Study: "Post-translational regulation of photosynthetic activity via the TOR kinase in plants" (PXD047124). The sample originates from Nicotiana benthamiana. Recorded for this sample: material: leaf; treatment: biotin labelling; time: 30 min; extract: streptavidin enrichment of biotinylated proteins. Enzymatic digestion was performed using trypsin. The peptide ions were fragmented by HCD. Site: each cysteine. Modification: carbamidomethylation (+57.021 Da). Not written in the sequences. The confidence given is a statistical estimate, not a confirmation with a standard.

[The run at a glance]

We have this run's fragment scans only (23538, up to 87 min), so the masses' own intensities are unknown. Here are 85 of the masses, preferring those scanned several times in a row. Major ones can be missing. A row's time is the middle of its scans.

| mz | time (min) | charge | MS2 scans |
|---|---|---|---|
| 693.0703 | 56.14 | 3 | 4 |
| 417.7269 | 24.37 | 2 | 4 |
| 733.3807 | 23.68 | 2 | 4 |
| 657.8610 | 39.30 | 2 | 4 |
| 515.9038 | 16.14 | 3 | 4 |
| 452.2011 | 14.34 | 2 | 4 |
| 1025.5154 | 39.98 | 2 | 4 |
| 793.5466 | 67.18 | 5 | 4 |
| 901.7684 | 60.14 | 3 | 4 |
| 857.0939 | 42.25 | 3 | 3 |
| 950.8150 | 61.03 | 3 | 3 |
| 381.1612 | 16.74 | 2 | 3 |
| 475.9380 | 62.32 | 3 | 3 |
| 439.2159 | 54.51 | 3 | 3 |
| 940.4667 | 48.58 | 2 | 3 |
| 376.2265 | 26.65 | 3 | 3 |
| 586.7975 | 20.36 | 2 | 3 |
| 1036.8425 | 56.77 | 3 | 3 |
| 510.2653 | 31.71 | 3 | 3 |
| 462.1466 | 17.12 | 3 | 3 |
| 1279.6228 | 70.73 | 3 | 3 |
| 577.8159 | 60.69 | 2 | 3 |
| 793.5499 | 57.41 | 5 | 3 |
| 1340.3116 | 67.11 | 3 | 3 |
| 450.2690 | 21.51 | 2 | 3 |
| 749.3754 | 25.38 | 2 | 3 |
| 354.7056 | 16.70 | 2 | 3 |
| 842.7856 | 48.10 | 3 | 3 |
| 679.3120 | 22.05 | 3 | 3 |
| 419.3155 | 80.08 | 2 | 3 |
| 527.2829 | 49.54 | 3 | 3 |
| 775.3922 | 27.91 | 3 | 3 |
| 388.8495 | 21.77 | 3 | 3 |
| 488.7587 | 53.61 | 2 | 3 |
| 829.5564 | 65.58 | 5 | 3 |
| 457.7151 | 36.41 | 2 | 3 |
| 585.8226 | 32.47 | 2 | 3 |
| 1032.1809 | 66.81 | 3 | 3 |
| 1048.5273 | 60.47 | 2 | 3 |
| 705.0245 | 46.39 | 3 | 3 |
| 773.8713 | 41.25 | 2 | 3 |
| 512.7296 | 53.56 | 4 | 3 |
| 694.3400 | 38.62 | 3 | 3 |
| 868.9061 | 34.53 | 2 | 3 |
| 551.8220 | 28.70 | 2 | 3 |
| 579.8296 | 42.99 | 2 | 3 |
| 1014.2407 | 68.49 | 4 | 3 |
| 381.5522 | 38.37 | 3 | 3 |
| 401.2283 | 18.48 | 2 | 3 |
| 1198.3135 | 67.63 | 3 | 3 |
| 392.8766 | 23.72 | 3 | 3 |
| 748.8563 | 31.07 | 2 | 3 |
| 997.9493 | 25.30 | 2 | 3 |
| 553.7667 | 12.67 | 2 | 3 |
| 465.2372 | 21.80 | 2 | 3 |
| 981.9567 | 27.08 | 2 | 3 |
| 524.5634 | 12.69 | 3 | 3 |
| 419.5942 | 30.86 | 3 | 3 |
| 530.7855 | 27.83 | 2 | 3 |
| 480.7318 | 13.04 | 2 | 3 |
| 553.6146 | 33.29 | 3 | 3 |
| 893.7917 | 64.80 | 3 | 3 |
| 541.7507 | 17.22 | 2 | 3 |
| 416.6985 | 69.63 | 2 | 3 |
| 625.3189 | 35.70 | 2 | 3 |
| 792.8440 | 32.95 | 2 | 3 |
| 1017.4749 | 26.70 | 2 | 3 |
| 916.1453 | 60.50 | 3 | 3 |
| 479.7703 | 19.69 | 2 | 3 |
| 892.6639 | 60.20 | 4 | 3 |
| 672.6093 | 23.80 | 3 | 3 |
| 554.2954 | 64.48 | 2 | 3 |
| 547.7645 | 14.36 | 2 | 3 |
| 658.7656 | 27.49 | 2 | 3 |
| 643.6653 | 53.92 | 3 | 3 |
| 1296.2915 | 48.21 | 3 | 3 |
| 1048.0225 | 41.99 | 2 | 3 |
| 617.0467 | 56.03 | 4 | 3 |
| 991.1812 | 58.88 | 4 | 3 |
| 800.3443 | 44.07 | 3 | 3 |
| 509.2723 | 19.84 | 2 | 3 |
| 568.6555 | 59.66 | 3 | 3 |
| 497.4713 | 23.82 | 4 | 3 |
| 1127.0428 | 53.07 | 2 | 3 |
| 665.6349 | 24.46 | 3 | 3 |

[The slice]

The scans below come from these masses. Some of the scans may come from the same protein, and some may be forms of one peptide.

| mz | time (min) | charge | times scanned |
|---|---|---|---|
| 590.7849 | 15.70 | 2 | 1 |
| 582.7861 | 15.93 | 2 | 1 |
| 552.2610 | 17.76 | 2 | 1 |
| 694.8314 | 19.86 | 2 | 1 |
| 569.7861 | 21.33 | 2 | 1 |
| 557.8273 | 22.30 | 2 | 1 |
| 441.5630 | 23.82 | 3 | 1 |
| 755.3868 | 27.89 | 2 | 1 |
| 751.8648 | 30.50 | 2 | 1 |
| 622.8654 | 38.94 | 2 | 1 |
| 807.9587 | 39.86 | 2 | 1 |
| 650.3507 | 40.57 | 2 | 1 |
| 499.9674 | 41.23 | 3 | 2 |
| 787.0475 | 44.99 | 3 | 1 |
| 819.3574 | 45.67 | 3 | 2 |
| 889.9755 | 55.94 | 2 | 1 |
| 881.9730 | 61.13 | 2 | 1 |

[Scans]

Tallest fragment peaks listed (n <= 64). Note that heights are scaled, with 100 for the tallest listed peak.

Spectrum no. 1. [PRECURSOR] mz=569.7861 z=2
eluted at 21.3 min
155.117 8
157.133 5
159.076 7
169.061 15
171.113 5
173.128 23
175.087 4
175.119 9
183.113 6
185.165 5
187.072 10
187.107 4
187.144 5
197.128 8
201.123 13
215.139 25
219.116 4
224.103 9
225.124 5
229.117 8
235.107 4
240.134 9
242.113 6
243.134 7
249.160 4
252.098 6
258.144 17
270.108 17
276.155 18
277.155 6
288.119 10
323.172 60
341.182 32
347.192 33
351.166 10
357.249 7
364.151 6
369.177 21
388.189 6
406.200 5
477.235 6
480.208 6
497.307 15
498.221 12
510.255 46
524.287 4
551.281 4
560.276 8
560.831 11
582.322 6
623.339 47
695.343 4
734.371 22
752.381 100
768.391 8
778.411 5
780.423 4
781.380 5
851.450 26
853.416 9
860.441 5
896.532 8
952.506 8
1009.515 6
Peak assignments: 276.155 [y2]; 347.192 [y3]; 510.255 [y4]; 623.339 [y5]; 752.381 [y6]; 851.450 [y7]; 952.506 [y8]; 1009.515 [y9]; 187.072 [b2]; 288.119 [b3]; 258.144 [y2-H2O]; 734.371 [y6-H2O]; 169.061 [b2-H2O]; 270.108 [b3-H2O]; 369.177 [b4-H2O]; 498.221 [b5-H2O]; 159.076 [a2]; 173.128 [TV-CO internal]; 183.113 [TV-H2O internal]; 201.123 [TV internal]; 215.139 [EL-CO internal]; 225.124 [EL-H2O internal]; 229.117 [VE internal]; 235.107 [YA internal]; 243.134 [EL internal]; 249.160 [LY-CO internal]; 277.155 [LY internal]; 364.151 [YAE internal]; 388.189 [ELY-H2O internal]; 406.200 [ELY internal]; 477.235 [ELYA internal]
Call: EGTVELYAEK
ID confidence: 0.99

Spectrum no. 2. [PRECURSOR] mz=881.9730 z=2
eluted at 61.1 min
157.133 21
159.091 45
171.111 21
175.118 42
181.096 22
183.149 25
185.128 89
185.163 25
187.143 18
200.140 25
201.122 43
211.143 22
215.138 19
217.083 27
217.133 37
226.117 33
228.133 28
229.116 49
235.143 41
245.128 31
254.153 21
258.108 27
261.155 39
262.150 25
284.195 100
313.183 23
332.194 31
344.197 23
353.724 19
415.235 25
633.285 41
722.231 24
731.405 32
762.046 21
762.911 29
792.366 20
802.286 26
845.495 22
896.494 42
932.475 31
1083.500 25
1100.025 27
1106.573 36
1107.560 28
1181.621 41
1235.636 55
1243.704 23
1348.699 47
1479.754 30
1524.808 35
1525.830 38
Peak assignments: 261.155 [y2]; 332.194 [y3]; 731.405 [y7]; 1106.573 [y10]; 1235.636 [y11]; 1348.699 [y12]; 1479.754 [y13]; 185.128 [b2]; 284.195 [b3]; 415.235 [b4]; 157.133 [a2]; 344.197 [LVM internal]
Call: ALVMLEDFLSQALANK
ID confidence: 0.99

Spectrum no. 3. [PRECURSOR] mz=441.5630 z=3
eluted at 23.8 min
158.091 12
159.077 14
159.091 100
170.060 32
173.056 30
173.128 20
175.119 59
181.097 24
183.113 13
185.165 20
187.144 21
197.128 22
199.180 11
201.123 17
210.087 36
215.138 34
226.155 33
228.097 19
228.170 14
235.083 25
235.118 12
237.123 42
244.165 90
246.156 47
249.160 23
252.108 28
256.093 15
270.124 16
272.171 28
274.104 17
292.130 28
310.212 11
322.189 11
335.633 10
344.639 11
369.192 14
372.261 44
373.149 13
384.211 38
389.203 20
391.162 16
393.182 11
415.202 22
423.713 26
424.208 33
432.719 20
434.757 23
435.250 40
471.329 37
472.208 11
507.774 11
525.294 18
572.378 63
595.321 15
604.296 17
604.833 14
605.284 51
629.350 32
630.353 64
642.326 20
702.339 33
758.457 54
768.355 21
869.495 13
Peak assignments: 244.165 [y2]; 372.261 [y3]; 471.329 [y4]; 572.378 [y5]; 758.457 [y6]; 525.294 [y8^2+]; 384.211 [y9^3+]; 173.056 [b2]; 274.104 [b3]; 226.155 [y2-H2O]; 869.495 [y7-NH3]; 434.757 [y7-H2O^2+]; 435.250 [y7-NH3^2+]; 595.321 [y10-H2O^2+]; 256.093 [b3-H2O]; 159.091 [imm W]
Call: N[Deamidated]GTYQWTVKPK
ID confidence: 0.95

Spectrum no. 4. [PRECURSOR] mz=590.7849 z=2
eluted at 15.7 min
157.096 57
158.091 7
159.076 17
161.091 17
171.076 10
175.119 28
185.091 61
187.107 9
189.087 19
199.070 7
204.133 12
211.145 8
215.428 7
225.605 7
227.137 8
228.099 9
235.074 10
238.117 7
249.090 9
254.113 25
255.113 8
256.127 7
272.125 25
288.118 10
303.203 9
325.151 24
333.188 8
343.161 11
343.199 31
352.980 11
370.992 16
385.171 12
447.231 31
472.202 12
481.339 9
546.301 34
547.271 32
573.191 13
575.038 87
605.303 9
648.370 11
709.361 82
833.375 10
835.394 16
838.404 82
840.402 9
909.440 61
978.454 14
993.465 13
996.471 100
Peak assignments: 175.119 [y1]; 333.188 [y3]; 447.231 [y4]; 546.301 [y5]; 709.361 [y6]; 838.404 [y7]; 909.440 [y8]; 996.471 [y9]; 185.091 [b2]; 272.125 [b3]; 343.161 [b4]; 472.202 [b5]; 158.091 [y1-NH3]; 978.454 [y9-H2O]; 254.113 [b3-H2O]; 325.151 [b4-H2O]; 157.096 [a2]; 159.076 [SA internal]; 288.118 [SAE internal]
Call: AP[Oxidation]SAEYVNASR
ID confidence: 0.65

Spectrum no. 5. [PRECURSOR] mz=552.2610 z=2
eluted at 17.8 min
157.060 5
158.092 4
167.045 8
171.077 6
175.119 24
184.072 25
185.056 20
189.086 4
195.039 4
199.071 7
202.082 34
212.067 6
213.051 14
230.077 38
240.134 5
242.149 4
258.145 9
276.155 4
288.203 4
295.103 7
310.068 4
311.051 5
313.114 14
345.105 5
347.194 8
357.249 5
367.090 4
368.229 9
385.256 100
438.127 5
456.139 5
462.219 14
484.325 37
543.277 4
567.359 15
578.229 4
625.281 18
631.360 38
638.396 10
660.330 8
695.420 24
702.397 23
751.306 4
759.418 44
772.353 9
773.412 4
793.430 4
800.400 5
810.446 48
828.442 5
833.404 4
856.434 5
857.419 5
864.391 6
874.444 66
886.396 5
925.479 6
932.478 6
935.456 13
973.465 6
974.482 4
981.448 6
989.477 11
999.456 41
Peak assignments: 175.119 [y1]; 288.203 [y2]; 385.256 [y3]; 484.325 [y4]; 631.360 [y5]; 702.397 [y6]; 759.418 [y7]; 874.444 [y8]; 989.477 [y9]; 230.077 [b2]; 345.105 [b3]; 158.092 [y1-NH3]; 368.229 [y3-NH3]; 567.359 [y5-CH4SO]; 638.396 [y6-CH4SO]; 695.420 [y7-CH4SO]; 810.446 [y8-CH4SO]; 857.419 [y8-NH3]; 925.479 [y9-CH4SO]; 212.067 [b2-H2O]; 213.051 [b2-NH3]; 456.139 [b5-NH3]; 202.082 [a2]
Call: NDN[Deamidated]GAM[Oxidation]VPIR
ID confidence: 0.70
Also possible: NDN[Deamidated]GAM[Oxidation]VPLR (0.25)
Leucine and isoleucine cannot be told apart here.

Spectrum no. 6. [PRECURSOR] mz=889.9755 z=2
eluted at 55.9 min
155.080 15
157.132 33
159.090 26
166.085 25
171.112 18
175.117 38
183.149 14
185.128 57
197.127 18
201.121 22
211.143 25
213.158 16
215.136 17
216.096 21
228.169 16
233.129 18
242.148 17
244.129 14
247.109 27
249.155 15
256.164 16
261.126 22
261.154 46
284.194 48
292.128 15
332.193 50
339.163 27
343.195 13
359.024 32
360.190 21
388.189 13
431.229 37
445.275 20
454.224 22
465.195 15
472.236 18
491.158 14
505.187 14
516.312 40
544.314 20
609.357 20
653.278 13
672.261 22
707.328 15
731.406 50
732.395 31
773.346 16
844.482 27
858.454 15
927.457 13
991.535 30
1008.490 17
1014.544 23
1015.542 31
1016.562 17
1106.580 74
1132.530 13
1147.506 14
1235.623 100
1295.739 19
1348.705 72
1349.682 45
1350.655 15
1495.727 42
Compared with scan 2, the neutral mass is about 16.01 Da heavier. Recurring here: scan 2's b2, b3, y2, y3, y7, y10, y11 and y12. Moved by the same mass: that scan's b4 to 431.229, y13 to 1495.727.
Peak assignments: 261.154 [y2]; 332.193 [y3]; 445.275 [y4]; 516.312 [y5]; 731.406 [y7]; 844.482 [y8]; 1106.580 [y10]; 1235.623 [y11]; 1348.705 [y12]; 1495.727 [y13]; 185.128 [b2]; 284.194 [b3]; 431.229 [b4]; 544.314 [b5]; 244.129 [y2-NH3]; 609.357 [b6-CH4SO]; 157.132 [a2]; 201.121 [LS internal]; 213.158 [LV internal]; 216.096 [SQ internal]; 233.129 [M[Oxidation]L-CO internal]; 247.109 [VM[Oxidation] internal]; 256.164 [ALA internal]; 261.126 [M[Oxidation]L internal]
Call: ALVM[Oxidation]LEDFLSQALANK
ID confidence: 0.99

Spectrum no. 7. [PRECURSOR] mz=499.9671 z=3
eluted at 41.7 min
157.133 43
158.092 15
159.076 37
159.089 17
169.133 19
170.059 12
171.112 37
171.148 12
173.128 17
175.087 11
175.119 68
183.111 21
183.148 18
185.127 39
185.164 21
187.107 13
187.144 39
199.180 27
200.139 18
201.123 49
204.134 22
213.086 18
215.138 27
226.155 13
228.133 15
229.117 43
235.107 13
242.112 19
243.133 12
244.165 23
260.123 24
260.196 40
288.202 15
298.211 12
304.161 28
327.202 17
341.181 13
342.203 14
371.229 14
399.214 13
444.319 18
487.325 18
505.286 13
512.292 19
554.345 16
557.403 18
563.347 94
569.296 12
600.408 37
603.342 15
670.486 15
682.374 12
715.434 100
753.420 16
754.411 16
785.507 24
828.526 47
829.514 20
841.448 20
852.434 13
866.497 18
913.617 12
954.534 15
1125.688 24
Peak assignments: 260.196 [y2]; 187.144 [y3^2+]; 444.319 [y4]; 557.403 [y5]; 670.486 [y6]; 785.507 [y7]; 913.617 [y8]; 1125.688 [y10]; 563.347 [y10^2+]; 159.076 [b2]; 260.123 [b3]; 554.345 [y10-H2O^2+]; 242.112 [b3-H2O]; 298.211 [ILA internal]; 341.181 [PDK internal]; 342.203 [DIL internal]; 569.296 [PDKDI internal]; 682.374 [PDKDIL internal]
Call: TGTIPDKDILALIK
ID confidence: 0.99

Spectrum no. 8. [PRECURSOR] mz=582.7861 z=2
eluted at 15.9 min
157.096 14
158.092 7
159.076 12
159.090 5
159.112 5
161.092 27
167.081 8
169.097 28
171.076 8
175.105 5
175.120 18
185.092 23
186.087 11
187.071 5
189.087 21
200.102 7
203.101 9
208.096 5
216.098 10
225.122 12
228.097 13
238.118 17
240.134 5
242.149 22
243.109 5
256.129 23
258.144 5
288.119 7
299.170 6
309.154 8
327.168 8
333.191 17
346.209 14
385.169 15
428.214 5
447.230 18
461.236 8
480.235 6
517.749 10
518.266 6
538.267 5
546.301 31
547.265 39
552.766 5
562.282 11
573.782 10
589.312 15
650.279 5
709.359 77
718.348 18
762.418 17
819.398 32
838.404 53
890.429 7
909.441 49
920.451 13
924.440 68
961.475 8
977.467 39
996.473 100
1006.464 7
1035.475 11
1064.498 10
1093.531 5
Peak assignments: 175.120 [y1]; 333.191 [y3]; 447.230 [y4]; 546.301 [y5]; 709.359 [y6]; 838.404 [y7]; 909.441 [y8]; 996.473 [y9]; 1093.531 [y10]; 547.265 [y10^2+]; 169.097 [b2]; 256.129 [b3]; 327.168 [b4]; 718.348 [b7]; 158.092 [y1-NH3]; 538.267 [y10-H2O^2+]; 238.118 [b3-H2O]; 309.154 [b4-H2O]; 299.170 [a4]; 573.782 [p-H2O^2+]; 157.096 [PS-CO internal]; 159.076 [SA internal]; 167.081 [PS-H2O internal]; 185.092 [PS internal]; 186.087 [NA internal]; 288.119 [SAE internal]; 385.169 [PSAE internal]
Call: APSAEYVNASR
ID confidence: 0.99

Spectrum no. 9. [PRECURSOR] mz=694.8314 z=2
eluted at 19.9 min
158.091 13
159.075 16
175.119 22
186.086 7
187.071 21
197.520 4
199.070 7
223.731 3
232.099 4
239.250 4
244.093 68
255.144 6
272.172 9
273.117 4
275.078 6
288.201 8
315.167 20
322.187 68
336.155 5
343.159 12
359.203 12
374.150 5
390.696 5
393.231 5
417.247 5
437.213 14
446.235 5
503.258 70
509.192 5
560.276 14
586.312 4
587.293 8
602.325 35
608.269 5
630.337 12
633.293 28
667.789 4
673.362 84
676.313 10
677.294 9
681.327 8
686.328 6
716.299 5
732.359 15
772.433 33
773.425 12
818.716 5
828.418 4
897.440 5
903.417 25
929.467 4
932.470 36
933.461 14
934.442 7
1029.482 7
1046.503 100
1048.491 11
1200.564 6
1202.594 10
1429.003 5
Peak assignments: 175.119 [y1]; 272.172 [y2]; 359.203 [y3]; 446.235 [y4]; 503.258 [y5]; 602.325 [y6]; 673.362 [y7]; 772.433 [y8]; 1046.503 [y10]; 1202.594 [y12]; 187.071 [b2]; 244.093 [b3]; 343.159 [b4]; 716.299 [b7]; 158.091 [y1-NH3]; 255.144 [y2-NH3]; 1029.482 [y10-NH3]; 159.075 [a2]; 315.167 [a4]; 275.078 [NC internal]; 374.150 [VNC internal]
Call: DAGVNCVAVGSSPR
ID confidence: 0.99

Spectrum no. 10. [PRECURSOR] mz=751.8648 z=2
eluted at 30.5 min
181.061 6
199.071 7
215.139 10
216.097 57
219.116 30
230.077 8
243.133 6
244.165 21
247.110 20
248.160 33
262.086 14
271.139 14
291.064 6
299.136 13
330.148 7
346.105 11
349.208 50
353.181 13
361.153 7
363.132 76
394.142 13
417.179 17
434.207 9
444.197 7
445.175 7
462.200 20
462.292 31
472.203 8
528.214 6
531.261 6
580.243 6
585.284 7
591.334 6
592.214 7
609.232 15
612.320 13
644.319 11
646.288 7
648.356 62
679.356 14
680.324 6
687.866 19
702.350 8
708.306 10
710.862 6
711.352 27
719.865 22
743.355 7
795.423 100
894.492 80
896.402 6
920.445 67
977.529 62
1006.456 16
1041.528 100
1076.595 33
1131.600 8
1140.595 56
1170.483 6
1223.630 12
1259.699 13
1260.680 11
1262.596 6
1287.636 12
Peak assignments: 248.160 [y2]; 349.208 [y3]; 462.292 [y4]; 591.334 [y5]; 648.356 [y6]; 795.423 [y7]; 894.492 [y8]; 1041.528 [y9]; 1140.595 [y10]; 1287.636 [y11]; 644.319 [y11^2+]; 216.097 [b2]; 363.132 [b3]; 462.200 [b4]; 609.232 [b5]; 708.306 [b6]; 977.529 [y9-CH4SO]; 1076.595 [y10-CH4SO]; 1223.630 [y11-CH4SO]; 612.320 [y11-CH4SO^2+]; 199.071 [b2-NH3]; 299.136 [b3-CH4SO]; 346.105 [b3-NH3]; 445.175 [b4-NH3]; 592.214 [b5-NH3]; 434.207 [a4]; 719.865 [p-CH4SO^2+]; 743.355 [p-NH3^2+]; 215.139 [IT internal]; 219.116 [M[Oxidation]V-CO internal]; 243.133 [EI internal]; 247.110 [M[Oxidation]V internal]; 262.086 [NM[Oxidation] internal]; 361.153 [NM[Oxidation]V internal]
Call: TNM[Oxidation]VM[Oxidation]VFGEITTK
ID confidence: 0.99

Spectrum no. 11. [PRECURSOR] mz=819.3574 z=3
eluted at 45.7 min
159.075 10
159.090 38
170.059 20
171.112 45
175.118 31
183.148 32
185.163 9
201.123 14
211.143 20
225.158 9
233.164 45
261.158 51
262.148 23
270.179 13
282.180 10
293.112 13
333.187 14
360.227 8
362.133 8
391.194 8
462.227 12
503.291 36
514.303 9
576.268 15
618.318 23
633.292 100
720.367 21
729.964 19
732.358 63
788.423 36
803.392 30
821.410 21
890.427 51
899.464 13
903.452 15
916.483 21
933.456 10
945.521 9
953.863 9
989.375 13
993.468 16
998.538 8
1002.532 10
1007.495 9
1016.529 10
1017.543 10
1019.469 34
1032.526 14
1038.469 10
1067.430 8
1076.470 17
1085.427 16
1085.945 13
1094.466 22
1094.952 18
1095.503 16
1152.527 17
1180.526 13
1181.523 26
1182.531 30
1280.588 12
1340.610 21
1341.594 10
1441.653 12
Peak assignments: none made
Call: unassigned

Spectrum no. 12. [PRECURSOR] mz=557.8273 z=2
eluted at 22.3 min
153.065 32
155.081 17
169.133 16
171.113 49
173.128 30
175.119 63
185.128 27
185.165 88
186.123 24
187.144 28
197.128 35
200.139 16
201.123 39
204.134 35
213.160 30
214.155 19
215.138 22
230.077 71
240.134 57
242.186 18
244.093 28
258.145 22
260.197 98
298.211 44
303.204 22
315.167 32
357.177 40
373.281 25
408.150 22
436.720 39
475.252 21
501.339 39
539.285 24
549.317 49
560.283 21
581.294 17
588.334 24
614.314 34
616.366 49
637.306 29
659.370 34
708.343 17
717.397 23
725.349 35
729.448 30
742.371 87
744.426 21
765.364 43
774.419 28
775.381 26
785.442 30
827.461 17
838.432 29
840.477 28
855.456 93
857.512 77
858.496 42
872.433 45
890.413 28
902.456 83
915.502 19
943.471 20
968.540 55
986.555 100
Peak assignments: 260.197 [y2]; 373.281 [y3]; 501.339 [y4]; 616.366 [y5]; 729.448 [y6]; 857.512 [y7]; 986.555 [y8]; 258.145 [b2]; 614.314 [b5]; 742.371 [b6]; 855.456 [b7]; 968.540 [b8]; 242.186 [y2-H2O]; 840.477 [y7-NH3]; 240.134 [b2-H2O]; 725.349 [b6-NH3]; 838.432 [b7-NH3]; 827.461 [a7]; 549.317 [p-NH3^2+]; 357.177 [QID internal]
Call: KEQIDQIIK
ID confidence: 0.99

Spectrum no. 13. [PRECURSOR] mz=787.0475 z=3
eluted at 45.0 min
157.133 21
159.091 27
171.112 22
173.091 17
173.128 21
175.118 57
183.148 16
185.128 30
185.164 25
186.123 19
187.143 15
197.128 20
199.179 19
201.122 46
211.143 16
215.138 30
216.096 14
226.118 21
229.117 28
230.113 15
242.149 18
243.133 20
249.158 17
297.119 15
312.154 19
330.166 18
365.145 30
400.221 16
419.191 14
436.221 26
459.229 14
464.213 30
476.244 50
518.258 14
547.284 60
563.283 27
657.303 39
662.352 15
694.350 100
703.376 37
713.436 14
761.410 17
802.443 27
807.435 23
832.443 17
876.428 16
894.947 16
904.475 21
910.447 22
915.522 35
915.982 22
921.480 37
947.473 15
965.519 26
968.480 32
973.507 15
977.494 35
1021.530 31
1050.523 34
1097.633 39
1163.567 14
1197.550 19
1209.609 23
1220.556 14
Peak assignments: 175.118 [y1]; 476.244 [y4]; 547.284 [y5]; 694.350 [y6]; 807.435 [y7]; 921.480 [y8]; 1050.523 [y9]; 1197.550 [y10]; 365.145 [b3]; 464.213 [b4]; 563.283 [b5]; 662.352 [b6]; 832.443 [b8]; 230.113 [y4-NH3^2+]; 436.221 [a4]; 400.221 [SNVV internal]
Call: YSNVVVGLNDTM[Oxidation]ENLFASVDR
ID confidence: 0.99

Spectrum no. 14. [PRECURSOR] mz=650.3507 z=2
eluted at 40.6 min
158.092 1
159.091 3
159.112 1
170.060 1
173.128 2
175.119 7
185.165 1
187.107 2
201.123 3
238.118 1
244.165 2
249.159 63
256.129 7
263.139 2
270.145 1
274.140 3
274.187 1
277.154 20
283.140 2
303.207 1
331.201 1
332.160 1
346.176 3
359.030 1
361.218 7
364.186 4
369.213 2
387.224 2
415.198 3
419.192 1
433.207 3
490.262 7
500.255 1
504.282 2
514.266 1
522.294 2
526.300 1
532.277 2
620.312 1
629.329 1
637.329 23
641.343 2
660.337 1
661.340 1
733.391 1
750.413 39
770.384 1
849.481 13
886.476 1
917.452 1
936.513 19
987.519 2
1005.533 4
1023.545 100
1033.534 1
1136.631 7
Peak assignments: 175.119 [y1]; 274.187 [y2]; 361.218 [y3]; 490.262 [y4]; 637.329 [y5]; 750.413 [y6]; 849.481 [y7]; 936.513 [y8]; 1023.545 [y9]; 1136.631 [y10]; 277.154 [b2]; 364.186 [b3]; 158.092 [y1-NH3]; 733.391 [y6-NH3]; 1005.533 [y9-H2O]; 346.176 [b3-H2O]; 433.207 [b4-H2O]; 532.277 [b5-H2O]; 249.159 [a2]; 641.343 [p-H2O^2+]; 159.112 [SV-CO internal]; 173.128 [LS-CO internal]; 187.107 [SV internal]; 201.123 [LS internal]; 256.129 [SSV-H2O internal]; 274.140 [SSV internal]; 387.224 [LSSV internal]
Call: YLSSVLFESVR
ID confidence: 0.99

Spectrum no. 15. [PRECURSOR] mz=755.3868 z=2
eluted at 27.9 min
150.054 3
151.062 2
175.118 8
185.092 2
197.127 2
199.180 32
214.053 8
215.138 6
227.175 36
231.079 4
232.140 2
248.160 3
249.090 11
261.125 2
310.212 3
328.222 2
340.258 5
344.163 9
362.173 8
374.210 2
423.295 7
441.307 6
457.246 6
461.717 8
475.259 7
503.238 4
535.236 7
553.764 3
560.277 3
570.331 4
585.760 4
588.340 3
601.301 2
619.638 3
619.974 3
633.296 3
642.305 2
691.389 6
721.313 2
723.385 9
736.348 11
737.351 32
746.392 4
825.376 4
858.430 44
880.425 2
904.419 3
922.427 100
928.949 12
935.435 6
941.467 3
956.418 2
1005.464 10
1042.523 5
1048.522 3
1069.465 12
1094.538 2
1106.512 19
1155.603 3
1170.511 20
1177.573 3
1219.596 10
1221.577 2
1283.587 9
Peak assignments: 175.118 [y1]; 825.376 [y7]; 922.427 [y8]; 461.717 [y8^2+]; 1069.465 [y9]; 535.236 [y9^2+]; 1170.511 [y10]; 585.760 [y10^2+]; 1283.587 [y11]; 642.305 [y11^2+]; 227.175 [b2]; 340.258 [b3]; 441.307 [b4]; 588.340 [b5]; 633.296 [y5-H2O]; 721.313 [y6-NH3]; 858.430 [y8-CH4SO]; 904.419 [y8-H2O]; 1005.464 [y9-CH4SO]; 503.238 [y9-CH4SO^2+]; 1106.512 [y10-CH4SO]; 553.764 [y10-CH4SO^2+]; 1219.596 [y11-CH4SO]; 423.295 [b4-H2O]; 570.331 [b5-H2O]; 199.180 [a2]; 723.385 [p-CH4SO^2+]; 185.092 [PS internal]; 197.127 [IT-H2O internal]; 215.138 [IT internal]; 231.079 [TM[Oxidation]-H2O internal]; 249.090 [TM[Oxidation] internal]; 310.212 [IIT-H2O internal]; 328.222 [IIT internal]; 344.163 [ITM[Oxidation]-H2O internal]; 362.173 [ITM[Oxidation] internal]; 475.259 [IITM[Oxidation] internal]
Call: LIITM[Oxidation]PSSM[Oxidation]SLER
ID confidence: 0.99

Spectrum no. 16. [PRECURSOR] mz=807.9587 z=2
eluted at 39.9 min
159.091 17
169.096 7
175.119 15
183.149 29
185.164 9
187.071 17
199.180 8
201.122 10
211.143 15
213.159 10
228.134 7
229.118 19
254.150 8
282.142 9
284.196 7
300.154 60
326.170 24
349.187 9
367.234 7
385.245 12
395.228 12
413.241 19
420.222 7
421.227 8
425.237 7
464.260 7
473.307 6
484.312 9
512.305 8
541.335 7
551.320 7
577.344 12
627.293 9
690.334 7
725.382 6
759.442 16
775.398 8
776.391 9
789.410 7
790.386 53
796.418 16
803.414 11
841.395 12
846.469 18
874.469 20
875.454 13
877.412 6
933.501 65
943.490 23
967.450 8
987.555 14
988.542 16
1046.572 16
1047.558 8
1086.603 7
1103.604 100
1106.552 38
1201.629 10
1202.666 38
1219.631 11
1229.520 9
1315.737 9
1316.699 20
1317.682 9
Peak assignments: 473.307 [y5]; 759.442 [y9]; 846.469 [y10]; 933.501 [y11]; 1046.572 [y12]; 1103.604 [y13]; 1202.666 [y14]; 1315.737 [y15]; 187.071 [b2]; 300.154 [b3]; 413.241 [b4]; 512.305 [b5]; 385.245 [y4-NH3]; 282.142 [b3-H2O]; 395.228 [b4-H2O]; 551.320 [b6-H2O]; 484.312 [a5]; 185.164 [LV-CO internal]; 201.122 [IS internal]; 213.159 [LV internal]; 284.196 [GLL internal]
Call: EGLLVGISSGASAAAAIK
ID confidence: 0.99
Another precursor seems to contribute: IDAPIYFANTSYIK (2+), giving 229.118 [b2]; 725.382 [y6]; 796.418 [y7]; 943.490 [y8]; 1106.552 [b10]; 1219.631 [y10]

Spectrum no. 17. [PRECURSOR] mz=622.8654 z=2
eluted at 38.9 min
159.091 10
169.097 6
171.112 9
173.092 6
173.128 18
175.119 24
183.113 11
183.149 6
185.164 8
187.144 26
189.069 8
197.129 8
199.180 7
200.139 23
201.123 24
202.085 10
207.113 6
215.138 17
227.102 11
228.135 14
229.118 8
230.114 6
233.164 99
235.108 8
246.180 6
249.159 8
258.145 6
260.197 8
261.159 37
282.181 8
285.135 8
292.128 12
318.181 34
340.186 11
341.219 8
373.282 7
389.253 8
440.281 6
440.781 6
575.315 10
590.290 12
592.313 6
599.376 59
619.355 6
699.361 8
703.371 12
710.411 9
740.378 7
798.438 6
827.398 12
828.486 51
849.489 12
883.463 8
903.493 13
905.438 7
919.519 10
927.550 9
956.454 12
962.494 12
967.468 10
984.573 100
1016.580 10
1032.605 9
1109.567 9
Peak assignments: 260.197 [y2]; 373.282 [y3]; 599.376 [y5]; 828.486 [y7]; 927.550 [y8]; 984.573 [y9]; 261.159 [b2]; 318.181 [b3]; 710.411 [y6-NH3]; 233.164 [a2]; 171.112 [LG internal]; 173.128 [VT-CO internal]; 183.113 [VT-H2O internal]; 201.123 [VT internal]; 227.102 [PE internal]; 230.114 [TQ internal]; 258.145 [GVT internal]; 340.186 [PEL internal]
Call: FLGVTQPELLK
ID confidence: 0.50
Also possible: FLGVTQPEILK (0.50)
Leucine and isoleucine cannot be told apart here.

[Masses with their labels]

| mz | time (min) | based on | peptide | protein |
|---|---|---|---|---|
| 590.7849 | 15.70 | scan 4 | AP[Oxidation]SAEYVNASR (uncertain) | Elongation factor 1-delta 1-like isoform X1 (A0A1U7XW19), if the peptide is right |
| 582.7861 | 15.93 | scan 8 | APSAEYVNASR | Elongation factor 1-delta 1-like isoform X1 (A0A1U7XW19) |
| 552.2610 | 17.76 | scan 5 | NDN[Deamidated]GAM[Oxidation]VPIR (I or L uncertain) | SAMS1 (or a close relative) |
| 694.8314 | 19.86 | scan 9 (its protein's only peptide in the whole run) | DAGVNCVAVGSSPR | BAHD acyltransferase DCR (A0A1U7YPM9) (rests on one peptide) |
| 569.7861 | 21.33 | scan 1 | EGTVELYAEK | 40S ribosomal protein S3-1 (A0A1U7XCY5) |
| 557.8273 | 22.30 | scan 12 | KEQIDQIIK | Inositol-3-phosphate synthase (Q9LW96) |
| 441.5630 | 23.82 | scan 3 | N[Deamidated]GTYQWTVKPK | Inositol-3-phosphate synthase (Q9LW96) |
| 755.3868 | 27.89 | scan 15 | LIITM[Oxidation]PSSM[Oxidation]SLER | Cysteine synthase (A0A1U7X0M4) |
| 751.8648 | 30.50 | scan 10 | TNM[Oxidation]VM[Oxidation]VFGEITTK | SAMS1 (or a close relative) |
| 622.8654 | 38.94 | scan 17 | FLGVTQPELLK (I or L uncertain) | Heat shock protein 83 (A0A1U7YJI2) |
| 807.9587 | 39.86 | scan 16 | EGLLVGISSGASAAAAIK | Cysteine synthase (A0A1U7X0M4) |
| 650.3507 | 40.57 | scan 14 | YLSSVLFESVR | Cysteine synthase (A0A1U7X0M4) |
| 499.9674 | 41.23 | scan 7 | TGTIPDKDILALIK | a variant or close relative of SAMS1 |
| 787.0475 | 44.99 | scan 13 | YSNVVVGLNDTM[Oxidation]ENLFASVDR | Inositol-3-phosphate synthase (Q9LW96) |
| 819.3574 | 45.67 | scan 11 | unknown | - |
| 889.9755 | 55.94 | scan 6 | ALVM[Oxidation]LEDFLSQALANK | Eukaryotic translation initiation factor 3 subunit C-like (A0AC58SYX3) |
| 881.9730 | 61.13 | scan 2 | ALVMLEDFLSQALANK | Eukaryotic translation initiation factor 3 subunit C-like (A0AC58SYX3) |

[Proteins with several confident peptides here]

- Scans 3, 12 and 13: 3 peptides of Inositol-3-phosphate synthase (Q9LW96, Nicotiana tabacum). These scans cover residues 37-47, 203-211 and 236-256 of its 510 residues.
- Scans 5, 7 and 10: 3 peptides of S-adenosylmethionine synthase 1 (SAMS1, Q9M7K8, Nicotiana tabacum) or of its close relatives.
- Scans 14, 15 and 16: 3 peptides of Cysteine synthase (LOC104232801, A0A1U7X0M4, Nicotiana sylvestris). These scans cover residues 195-207, 364-381 and 404-414 of its 424 residues.